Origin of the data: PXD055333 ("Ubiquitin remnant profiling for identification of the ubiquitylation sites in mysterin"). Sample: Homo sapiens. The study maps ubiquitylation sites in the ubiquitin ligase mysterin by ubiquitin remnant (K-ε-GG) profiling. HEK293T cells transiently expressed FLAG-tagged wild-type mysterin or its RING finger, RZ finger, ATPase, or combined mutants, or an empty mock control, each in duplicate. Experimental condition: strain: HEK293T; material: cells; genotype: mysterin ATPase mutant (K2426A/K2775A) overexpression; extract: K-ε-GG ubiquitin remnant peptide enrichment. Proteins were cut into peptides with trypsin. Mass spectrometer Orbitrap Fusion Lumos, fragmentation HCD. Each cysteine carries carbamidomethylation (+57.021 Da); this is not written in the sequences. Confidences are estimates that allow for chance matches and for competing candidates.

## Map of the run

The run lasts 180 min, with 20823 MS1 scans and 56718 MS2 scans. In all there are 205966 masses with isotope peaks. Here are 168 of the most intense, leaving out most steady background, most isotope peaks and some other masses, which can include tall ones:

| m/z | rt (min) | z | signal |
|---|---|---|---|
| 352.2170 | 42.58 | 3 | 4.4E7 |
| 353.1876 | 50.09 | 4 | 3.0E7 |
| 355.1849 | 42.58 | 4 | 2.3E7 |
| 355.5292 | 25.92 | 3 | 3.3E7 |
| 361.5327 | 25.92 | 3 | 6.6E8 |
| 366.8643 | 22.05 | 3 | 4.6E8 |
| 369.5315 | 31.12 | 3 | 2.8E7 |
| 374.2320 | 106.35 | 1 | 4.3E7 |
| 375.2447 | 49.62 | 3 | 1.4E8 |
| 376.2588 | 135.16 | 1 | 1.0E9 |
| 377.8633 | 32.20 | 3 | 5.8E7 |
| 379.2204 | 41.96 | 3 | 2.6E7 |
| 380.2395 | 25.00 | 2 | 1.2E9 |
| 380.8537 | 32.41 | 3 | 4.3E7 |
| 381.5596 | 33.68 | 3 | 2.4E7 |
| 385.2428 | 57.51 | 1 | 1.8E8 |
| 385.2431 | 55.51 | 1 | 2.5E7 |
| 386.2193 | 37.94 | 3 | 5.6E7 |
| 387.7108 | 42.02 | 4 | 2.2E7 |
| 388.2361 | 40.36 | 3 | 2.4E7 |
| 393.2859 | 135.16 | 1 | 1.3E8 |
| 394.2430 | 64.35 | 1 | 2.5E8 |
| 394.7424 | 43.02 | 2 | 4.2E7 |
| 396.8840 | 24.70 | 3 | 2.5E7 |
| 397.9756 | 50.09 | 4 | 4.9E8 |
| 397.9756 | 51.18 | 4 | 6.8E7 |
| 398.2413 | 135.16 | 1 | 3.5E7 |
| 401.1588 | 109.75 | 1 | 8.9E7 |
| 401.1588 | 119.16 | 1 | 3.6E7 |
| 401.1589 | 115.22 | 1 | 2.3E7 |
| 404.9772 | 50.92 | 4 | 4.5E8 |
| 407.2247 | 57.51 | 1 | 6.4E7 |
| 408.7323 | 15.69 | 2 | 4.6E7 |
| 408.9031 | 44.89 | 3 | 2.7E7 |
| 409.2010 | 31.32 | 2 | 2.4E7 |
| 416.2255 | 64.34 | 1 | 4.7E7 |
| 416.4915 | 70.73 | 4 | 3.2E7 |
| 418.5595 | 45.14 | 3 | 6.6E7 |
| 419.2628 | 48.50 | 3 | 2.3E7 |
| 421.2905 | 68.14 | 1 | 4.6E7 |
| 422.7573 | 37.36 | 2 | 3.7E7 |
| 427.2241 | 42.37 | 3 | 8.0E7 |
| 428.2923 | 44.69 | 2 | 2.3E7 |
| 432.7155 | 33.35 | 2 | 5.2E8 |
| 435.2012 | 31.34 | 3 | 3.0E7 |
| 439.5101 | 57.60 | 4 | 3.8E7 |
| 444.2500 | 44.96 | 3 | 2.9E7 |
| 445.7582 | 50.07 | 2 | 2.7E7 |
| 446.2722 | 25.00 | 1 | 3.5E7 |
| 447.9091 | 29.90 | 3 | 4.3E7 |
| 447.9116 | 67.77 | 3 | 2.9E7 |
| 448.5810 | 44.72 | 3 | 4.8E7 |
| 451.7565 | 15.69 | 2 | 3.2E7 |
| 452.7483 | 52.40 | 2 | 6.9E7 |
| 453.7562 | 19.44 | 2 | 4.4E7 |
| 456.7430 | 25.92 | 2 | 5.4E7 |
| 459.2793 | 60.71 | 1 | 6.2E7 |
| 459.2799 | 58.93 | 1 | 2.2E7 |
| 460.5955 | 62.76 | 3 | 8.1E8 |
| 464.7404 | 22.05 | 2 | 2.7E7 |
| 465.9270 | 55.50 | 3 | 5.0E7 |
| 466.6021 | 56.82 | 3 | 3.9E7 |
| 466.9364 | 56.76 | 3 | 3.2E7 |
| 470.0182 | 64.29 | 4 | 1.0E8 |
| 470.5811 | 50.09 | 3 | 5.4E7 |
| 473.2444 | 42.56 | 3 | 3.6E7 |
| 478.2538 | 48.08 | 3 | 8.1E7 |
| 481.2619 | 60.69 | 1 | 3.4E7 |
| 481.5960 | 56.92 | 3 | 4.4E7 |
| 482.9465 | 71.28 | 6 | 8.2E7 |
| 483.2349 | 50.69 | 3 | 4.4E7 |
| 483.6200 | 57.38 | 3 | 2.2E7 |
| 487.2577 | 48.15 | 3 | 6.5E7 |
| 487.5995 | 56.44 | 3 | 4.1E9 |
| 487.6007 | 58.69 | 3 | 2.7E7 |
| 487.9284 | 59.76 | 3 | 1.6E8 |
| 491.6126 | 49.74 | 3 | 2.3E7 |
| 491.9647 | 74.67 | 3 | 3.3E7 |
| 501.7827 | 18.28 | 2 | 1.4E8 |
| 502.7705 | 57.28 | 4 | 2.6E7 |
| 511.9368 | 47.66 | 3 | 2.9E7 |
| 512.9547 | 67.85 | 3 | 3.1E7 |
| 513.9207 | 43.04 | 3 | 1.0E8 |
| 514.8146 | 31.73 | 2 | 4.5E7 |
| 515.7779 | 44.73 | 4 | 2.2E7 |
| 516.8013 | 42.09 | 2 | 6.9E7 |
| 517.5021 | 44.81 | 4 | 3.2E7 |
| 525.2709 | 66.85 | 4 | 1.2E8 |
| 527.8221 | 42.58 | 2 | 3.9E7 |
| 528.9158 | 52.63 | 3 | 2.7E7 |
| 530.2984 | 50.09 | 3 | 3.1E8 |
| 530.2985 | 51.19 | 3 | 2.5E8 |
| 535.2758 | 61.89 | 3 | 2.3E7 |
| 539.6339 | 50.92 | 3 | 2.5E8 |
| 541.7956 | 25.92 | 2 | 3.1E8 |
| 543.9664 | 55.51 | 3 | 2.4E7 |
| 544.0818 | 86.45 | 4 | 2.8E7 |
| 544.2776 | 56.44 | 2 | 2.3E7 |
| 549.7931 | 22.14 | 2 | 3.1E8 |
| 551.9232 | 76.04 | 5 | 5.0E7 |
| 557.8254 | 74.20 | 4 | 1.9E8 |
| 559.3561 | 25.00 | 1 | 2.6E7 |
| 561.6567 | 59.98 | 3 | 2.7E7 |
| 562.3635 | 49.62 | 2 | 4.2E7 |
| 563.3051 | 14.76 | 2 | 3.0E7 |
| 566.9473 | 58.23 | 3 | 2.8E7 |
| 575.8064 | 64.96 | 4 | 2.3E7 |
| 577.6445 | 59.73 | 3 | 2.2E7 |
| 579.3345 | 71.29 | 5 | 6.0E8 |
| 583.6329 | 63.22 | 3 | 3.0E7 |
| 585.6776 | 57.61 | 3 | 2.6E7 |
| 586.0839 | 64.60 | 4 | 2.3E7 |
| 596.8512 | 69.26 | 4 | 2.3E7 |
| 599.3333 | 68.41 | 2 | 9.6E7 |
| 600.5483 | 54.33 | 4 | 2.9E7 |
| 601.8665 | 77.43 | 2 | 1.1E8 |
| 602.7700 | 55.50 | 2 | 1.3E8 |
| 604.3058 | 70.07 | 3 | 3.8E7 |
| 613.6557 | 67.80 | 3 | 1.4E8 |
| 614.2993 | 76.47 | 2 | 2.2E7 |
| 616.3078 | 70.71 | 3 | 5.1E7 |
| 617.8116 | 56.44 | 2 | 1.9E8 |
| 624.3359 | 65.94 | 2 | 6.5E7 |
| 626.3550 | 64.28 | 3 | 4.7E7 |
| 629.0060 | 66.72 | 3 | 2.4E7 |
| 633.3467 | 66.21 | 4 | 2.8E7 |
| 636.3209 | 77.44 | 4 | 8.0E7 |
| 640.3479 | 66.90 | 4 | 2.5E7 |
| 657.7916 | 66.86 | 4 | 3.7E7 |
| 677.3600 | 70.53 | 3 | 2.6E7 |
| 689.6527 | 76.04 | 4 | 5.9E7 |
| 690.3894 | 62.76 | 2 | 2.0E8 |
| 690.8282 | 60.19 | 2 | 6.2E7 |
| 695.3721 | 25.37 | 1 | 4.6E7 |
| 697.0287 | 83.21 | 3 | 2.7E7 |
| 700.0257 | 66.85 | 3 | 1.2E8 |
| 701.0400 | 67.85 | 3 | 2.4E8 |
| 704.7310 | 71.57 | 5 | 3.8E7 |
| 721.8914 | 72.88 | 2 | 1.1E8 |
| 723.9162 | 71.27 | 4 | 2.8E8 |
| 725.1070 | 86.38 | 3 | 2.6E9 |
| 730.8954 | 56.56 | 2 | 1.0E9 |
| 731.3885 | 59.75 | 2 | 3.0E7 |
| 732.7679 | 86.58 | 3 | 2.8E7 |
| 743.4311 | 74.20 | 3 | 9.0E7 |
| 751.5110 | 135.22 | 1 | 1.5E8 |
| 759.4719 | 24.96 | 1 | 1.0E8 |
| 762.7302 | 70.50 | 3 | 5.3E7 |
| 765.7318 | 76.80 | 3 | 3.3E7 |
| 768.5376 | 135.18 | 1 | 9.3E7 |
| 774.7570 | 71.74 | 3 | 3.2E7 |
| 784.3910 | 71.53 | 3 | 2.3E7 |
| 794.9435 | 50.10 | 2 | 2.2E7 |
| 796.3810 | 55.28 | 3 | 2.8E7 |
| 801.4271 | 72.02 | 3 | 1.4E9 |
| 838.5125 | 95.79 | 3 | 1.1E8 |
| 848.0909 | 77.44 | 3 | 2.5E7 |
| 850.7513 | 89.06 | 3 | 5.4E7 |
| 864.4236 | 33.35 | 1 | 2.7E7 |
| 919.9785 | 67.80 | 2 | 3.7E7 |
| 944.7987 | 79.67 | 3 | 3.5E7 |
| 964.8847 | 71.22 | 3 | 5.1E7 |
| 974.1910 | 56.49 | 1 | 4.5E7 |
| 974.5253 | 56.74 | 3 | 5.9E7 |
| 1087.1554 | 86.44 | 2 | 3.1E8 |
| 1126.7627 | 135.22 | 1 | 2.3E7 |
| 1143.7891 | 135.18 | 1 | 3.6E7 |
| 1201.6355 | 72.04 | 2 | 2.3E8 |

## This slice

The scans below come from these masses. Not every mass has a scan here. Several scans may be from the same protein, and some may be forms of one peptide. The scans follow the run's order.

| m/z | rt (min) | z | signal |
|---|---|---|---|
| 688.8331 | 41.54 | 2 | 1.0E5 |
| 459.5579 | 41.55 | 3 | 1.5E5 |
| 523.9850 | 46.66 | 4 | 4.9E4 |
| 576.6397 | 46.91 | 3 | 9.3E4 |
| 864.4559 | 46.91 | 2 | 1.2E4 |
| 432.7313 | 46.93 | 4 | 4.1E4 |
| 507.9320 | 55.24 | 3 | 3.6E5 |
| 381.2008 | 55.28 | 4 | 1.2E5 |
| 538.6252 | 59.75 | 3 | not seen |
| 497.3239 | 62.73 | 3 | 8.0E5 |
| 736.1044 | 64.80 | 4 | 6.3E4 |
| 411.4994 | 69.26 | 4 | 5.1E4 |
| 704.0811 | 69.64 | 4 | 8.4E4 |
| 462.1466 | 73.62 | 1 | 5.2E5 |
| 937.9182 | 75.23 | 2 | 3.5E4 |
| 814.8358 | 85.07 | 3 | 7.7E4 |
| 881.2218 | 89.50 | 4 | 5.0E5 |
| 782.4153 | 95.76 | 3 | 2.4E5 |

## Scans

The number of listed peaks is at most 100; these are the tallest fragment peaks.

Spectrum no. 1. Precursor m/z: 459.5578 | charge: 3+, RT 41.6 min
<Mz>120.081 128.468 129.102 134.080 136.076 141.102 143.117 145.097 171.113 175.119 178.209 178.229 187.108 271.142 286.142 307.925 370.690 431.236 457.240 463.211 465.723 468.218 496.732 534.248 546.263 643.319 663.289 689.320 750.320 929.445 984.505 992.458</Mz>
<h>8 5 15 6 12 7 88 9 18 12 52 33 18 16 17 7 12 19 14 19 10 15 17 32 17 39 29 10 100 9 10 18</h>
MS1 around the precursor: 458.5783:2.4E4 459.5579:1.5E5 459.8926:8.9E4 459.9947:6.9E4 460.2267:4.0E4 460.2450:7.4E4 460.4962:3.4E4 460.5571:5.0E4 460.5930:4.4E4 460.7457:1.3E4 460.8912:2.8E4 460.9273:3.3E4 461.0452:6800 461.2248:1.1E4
Ion assignments: 175.119 [y1 +R], 463.211 [y3 +CQ], 534.248 [y4 +A], 663.289 [y5 +E], 750.320 [y6 +S], 992.458 [y7 +K[GG]], 496.732 [y7(2+)], 546.263 [y8(2+) +V], 171.113 [b2 +GL], 286.142 [b3 +D], 143.117 [a2], 457.240 [int(DVK[GG])]
Possible identities:
1. GLDVK[GG]SEACQR [0.99]
Protein: Ubiquitin carboxyl-terminal hydrolase 9X (USP9X, Q93008) (or a close relative)

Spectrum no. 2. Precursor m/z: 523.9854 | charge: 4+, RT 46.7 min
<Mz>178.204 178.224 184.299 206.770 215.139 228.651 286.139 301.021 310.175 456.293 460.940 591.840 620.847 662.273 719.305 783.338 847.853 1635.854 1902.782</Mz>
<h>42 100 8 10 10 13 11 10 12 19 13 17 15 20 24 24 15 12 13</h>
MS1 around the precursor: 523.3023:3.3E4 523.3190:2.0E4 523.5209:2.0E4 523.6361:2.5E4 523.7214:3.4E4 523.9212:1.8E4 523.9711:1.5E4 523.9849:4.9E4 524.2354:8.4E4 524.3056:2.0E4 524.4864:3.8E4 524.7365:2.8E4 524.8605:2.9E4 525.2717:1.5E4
Ion assignments: 662.273 [y9(2+)], 719.305 [y10(2+) +N], 783.338 [y12(2+) +GA], 847.853 [y13(2+) +E], 286.139 [b3 +GDL]
Possible identities:
1. GDLLEGANAYHCEK[GG]CNK [0.80]
2. GDLLEGANAYHCEKCNK[GG] [0.10]
Protein: Ubiquitin carboxyl-terminal hydrolase 9X (USP9X, Q93008)

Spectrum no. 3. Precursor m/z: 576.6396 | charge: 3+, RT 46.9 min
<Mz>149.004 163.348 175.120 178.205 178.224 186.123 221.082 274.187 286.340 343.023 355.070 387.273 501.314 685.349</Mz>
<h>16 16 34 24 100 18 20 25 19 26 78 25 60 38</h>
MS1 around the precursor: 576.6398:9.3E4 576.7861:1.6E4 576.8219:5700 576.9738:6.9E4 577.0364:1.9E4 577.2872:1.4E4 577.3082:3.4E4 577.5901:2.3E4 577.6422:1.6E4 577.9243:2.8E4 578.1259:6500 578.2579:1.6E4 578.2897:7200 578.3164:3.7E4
Ion assignments: 175.120 [y1 +R], 274.187 [y2 +V], 387.273 [y3 +L], 501.314 [y4 +N], 685.349 [b6]
Possible identities:
1. KNDLVDADNK[GG]NLVR [0.90]
Protein: Eukaryotic translation initiation factor 2D (EIF2D, P41214)

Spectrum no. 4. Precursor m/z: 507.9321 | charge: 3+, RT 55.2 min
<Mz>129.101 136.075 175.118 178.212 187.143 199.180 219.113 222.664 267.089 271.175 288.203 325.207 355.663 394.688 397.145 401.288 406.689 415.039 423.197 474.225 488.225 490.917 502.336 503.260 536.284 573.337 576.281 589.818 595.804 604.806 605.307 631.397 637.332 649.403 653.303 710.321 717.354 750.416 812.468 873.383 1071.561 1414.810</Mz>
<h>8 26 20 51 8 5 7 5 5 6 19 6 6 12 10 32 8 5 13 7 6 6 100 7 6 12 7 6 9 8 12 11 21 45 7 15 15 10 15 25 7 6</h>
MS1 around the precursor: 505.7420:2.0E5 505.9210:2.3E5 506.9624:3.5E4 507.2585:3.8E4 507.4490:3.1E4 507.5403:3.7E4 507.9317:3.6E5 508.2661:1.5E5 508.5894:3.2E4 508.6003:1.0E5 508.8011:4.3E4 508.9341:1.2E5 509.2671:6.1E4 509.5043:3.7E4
Ion assignments: 175.118 [y1 +R], 288.203 [y2 +L], 401.288 [y3 +L], 502.336 [y4 +T], 649.403 [y5 +F], 325.207 [y5(2+)], 812.468 [y6 +Y], 1071.561 [y9 +SGD], 536.284 [y9(2+)], 604.806 [y10(2+) +H], 710.321 [b6], 355.663 [b6(2+)], 873.383 [b7 +Y], 271.175 [y2-NH3], 631.397 [y5-H2O], 595.804 [y10-H2O(2+)], 717.354 [y11-NH3(2+)], 397.145 [int(HSGD)], 136.075 [Y immonium]
Possible identities:
1. AK[GG]HSGDYFTLLR [0.99]
Protein: Ubiquitin carboxyl-terminal hydrolase 9X (USP9X, Q93008)

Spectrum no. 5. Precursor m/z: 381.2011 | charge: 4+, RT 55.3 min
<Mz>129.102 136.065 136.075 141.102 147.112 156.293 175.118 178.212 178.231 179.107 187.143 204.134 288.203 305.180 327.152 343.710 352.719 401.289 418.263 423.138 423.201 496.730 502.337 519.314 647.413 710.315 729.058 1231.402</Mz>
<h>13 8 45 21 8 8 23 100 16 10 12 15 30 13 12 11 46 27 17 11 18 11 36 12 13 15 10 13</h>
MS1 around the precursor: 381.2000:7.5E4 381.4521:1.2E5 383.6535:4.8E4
Same neutral mass as scan 4, at another charge and at about the same time. The peaks in common include that scan's b6, y1, y2, y3 and y4.
Ion assignments: 175.118 [y1 +R], 288.203 [y2 +L], 401.289 [y3 +L], 502.337 [y4 +T], 710.315 [b6], 136.075 [Y immonium]
Possible identities:
1. AK[GG]HSGDYFTLLR [0.90]
Protein: Ubiquitin carboxyl-terminal hydrolase 9X (USP9X, Q93008)

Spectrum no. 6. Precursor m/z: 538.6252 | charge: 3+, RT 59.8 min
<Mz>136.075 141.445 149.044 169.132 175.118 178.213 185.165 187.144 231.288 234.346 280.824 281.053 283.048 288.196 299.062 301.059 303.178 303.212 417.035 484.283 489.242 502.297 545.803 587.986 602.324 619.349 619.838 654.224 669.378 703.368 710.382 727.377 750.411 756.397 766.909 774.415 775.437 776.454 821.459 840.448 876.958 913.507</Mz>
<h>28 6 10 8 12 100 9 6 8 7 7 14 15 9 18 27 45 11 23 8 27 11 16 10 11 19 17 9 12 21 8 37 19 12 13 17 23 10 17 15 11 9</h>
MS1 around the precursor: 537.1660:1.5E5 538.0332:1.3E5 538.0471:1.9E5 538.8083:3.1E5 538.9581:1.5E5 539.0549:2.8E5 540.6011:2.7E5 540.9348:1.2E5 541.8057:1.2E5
Ion assignments: 175.118 [y1 +R], 303.178 [y2 +Q], 489.242 [y4 +AD], 602.324 [y5 +L], 703.368 [y6 +T], 774.415 [y7 +A], 484.283 [b3 +K[GG]QL], 727.377 [b5 +QD], 840.448 [b6 +I], 756.397 [y7-H2O]
Possible identities:
1. K[GG]QLQDIATLADQR [0.99]
Protein: Importin-7 (IPO7, O95373)

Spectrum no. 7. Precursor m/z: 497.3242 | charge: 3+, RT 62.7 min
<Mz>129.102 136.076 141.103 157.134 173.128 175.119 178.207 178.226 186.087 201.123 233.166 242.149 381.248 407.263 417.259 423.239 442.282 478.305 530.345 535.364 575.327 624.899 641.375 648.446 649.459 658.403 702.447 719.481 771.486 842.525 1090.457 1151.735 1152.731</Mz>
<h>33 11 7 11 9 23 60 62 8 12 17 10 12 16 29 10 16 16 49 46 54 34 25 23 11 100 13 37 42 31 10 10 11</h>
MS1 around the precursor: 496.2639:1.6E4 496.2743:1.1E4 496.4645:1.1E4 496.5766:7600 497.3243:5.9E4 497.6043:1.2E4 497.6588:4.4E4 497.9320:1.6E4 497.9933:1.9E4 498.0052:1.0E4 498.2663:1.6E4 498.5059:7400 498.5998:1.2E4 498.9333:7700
Ion assignments: 175.119 [y1 +R], 417.259 [y2 +K[GG]], 530.345 [y3 +L], 658.403 [y4 +Q], 771.486 [y5 +I], 842.525 [y6 +A], 478.305 [y7(2+) +L], 1151.735 [y9 +PV], 624.899 [y10(2+) +P], 535.364 [b5], 648.446 [b6 +L], 719.481 [b7 +A], 641.375 [y4-NH3], 702.447 [b7-NH3], 242.149 [int(IQ)], 1152.731 [y9+i]
Possible identities:
1. KLPPVLAIQLK[GG]R [0.99]
Protein: Ubiquitin carboxyl-terminal hydrolase 9X (USP9X, Q93008)

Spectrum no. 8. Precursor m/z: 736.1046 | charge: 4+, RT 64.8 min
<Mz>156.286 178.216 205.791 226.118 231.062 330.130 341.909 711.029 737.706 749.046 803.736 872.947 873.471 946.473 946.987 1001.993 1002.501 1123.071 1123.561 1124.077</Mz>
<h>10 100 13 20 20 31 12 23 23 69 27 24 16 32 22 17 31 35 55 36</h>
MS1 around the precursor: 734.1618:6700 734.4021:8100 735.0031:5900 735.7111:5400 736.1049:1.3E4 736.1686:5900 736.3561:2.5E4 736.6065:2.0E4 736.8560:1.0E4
Ion assignments: 872.947 [y13(2+)], 946.473 [y14(2+) +F], 1123.071 [y17(2+) +PQQ], 749.046 [y17(3+)], 231.062 [b2 +DD], 330.130 [b3 +V], 1001.993 [y15-NH3(2+)], 1002.501 [y15-NH3(2+)+i]
Possible identities:
1. DDVFGYPQQFEDK[GG]PALSK[GG]TEDRK [0.20]
2. DDVFGYPQQFEDKPALSK[GG]TEDRK[GG] [0.05]
Protein: Ubiquitin carboxyl-terminal hydrolase 9X (USP9X, Q93008), if the peptide is right

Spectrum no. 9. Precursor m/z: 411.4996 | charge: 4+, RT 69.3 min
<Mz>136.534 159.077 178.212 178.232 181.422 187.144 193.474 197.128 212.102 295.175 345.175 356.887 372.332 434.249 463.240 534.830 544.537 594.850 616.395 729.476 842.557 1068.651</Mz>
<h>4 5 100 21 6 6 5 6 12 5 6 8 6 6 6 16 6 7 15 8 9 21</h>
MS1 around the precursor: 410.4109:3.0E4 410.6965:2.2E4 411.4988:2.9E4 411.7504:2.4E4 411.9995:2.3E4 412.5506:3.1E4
Ion assignments: 616.395 [y5], 729.476 [y6 +I], 842.557 [y7 +L]
Possible identities:
1. RM[Oxidation]SLSLPLINRAKK [0.60]
Protein: GDH/6PGL endoplasmic bifunctional protein (H6PD, O95479), if the peptide is right

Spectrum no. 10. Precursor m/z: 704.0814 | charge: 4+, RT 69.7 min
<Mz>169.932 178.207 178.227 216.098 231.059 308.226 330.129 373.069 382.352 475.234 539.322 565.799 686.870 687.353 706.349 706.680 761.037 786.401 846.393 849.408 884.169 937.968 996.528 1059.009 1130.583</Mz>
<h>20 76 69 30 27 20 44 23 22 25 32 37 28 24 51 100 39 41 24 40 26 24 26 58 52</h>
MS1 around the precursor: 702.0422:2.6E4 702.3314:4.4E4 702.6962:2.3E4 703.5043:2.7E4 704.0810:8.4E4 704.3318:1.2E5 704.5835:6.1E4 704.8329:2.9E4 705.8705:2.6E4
Ion assignments: 849.408 [y6], 1130.583 [y9 +PAL], 565.799 [y9(2+)], 686.870 [y10(2+) +K[GG]], 1059.009 [y16(2+)], 706.349 [y16(3+)], 231.059 [b2 +DD], 330.129 [b3 +V], 706.680 [y16(3+)+i]
Possible identities:
1. DDVFGYPQQFEDK[GG]PALSK[GG]TEDR [0.30]
Protein: Ubiquitin carboxyl-terminal hydrolase 9X (USP9X, Q93008), if the peptide is right

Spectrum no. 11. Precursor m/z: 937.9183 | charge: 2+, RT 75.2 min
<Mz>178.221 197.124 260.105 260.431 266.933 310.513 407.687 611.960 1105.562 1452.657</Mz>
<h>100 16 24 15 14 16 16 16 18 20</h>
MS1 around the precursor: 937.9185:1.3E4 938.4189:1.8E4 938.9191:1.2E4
Ion assignments: 1105.562 [y7], 1452.657 [y10 +SME], 260.105 [b2 +MQ]
Possible identities:
1. MQYSMEYFQFMK[GG]K [0.80]
2. MQYSMEYFQFMKK[GG] [0.10]
Protein: Ubiquitin carboxyl-terminal hydrolase 9X (USP9X, Q93008)

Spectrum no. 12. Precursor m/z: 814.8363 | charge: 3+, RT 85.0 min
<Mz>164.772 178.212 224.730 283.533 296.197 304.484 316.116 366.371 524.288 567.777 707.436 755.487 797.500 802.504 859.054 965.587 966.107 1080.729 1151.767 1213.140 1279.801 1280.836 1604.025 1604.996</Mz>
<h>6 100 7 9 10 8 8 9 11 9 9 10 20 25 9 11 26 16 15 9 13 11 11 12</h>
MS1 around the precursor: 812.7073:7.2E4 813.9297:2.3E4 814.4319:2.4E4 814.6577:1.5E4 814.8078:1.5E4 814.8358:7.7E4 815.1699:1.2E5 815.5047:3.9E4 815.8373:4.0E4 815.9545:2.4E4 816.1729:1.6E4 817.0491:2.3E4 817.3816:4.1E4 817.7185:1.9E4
Ion assignments: 755.487 [y6], 1604.996 [y13], 965.587 [b17(2+)]
Possible identities:
1. VPLAESKLLPAK[GG]RGLLEKPLR [0.40]
2. VPLAESK[GG]LLPAKRGLLEKPLR [0.15]
Protein: EvC complex member EVC (EVC, P57679), if the peptide is right

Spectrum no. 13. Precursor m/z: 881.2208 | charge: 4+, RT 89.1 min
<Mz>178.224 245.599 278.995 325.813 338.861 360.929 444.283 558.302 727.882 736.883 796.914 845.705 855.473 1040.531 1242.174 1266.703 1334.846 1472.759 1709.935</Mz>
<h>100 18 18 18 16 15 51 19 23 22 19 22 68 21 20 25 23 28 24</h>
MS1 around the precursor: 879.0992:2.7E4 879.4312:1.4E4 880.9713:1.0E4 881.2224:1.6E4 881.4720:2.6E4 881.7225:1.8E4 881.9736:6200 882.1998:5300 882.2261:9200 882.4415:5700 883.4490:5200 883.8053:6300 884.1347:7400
Ion assignments: no ion series assigned
Possible identities: unknown

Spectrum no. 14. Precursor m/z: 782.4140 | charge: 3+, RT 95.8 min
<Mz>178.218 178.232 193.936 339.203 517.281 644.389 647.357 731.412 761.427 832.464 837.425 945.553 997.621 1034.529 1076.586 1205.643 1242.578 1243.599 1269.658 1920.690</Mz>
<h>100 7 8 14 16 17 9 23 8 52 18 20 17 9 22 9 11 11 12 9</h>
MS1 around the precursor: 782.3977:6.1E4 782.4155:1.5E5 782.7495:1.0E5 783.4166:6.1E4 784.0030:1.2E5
Ion assignments: 644.389 [y5], 731.412 [y6 +S], 832.464 [y7 +T], 945.553 [y8 +L], 1076.586 [y9 +M], 1205.643 [y10 +E], 339.203 [b4], 1269.658 [b14]
Possible identities:
1. APVAIGVAAMSTAEMLTSGLK[GG]GR [0.90]
Protein: Eukaryotic translation initiation factor 2D (EIF2D, P41214)

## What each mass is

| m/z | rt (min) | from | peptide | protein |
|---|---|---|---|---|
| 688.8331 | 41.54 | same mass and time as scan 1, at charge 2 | GLDVK[GG]SEACQR | USP9X (or a close relative) |
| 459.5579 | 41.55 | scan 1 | GLDVK[GG]SEACQR | USP9X (or a close relative) |
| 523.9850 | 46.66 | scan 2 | GDLLEGANAYHCEK[GG]CNK (site uncertain) | USP9X |
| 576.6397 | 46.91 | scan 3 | KNDLVDADNK[GG]NLVR | EIF2D |
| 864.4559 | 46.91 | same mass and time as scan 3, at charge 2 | KNDLVDADNK[GG]NLVR | EIF2D |
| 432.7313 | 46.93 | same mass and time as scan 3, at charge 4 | KNDLVDADNK[GG]NLVR | EIF2D |
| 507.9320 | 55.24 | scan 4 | AK[GG]HSGDYFTLLR | USP9X |
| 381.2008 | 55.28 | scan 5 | AK[GG]HSGDYFTLLR | USP9X |
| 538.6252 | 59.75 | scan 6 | K[GG]QLQDIATLADQR | IPO7 |
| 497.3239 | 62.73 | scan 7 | KLPPVLAIQLK[GG]R | USP9X |
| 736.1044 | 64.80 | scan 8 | DDVFGYPQQFEDK[GG]PALSK[GG]TEDRK (only a guess) | USP9X, if the peptide is right |
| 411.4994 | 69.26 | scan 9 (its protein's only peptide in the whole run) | RM[Oxidation]SLSLPLINRAKK (uncertain) | H6PD, if the peptide is right (rests on one peptide) |
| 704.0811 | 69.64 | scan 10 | DDVFGYPQQFEDK[GG]PALSK[GG]TEDR (only a guess) | USP9X, if the peptide is right |
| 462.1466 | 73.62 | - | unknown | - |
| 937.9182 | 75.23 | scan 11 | MQYSMEYFQFMK[GG]K (site uncertain) | USP9X |
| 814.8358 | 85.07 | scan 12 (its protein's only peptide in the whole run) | VPLAESKLLPAK[GG]RGLLEKPLR (only a guess) | EVC, if the peptide is right (rests on one peptide) |
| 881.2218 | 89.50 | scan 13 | unknown | - |
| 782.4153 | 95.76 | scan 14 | APVAIGVAAMSTAEMLTSGLK[GG]GR | EIF2D |

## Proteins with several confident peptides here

- Scans 1, 2, 4, 5, 7 and 11: 5 peptides of Ubiquitin carboxyl-terminal hydrolase 9X (USP9X, Q93008). These scans cover residues 108-118, 1369-1380, 1760-1776, 1788-1799 and 2003-2015 of its 2554 residues. 1 of the peptides could also come from a close relative. Scans 8 and 10 may belong here too.
- Scans 3 and 14: 2 peptides of Eukaryotic translation initiation factor 2D (EIF2D, P41214). These scans cover residues 142-164 and 421-434 of its 584 residues.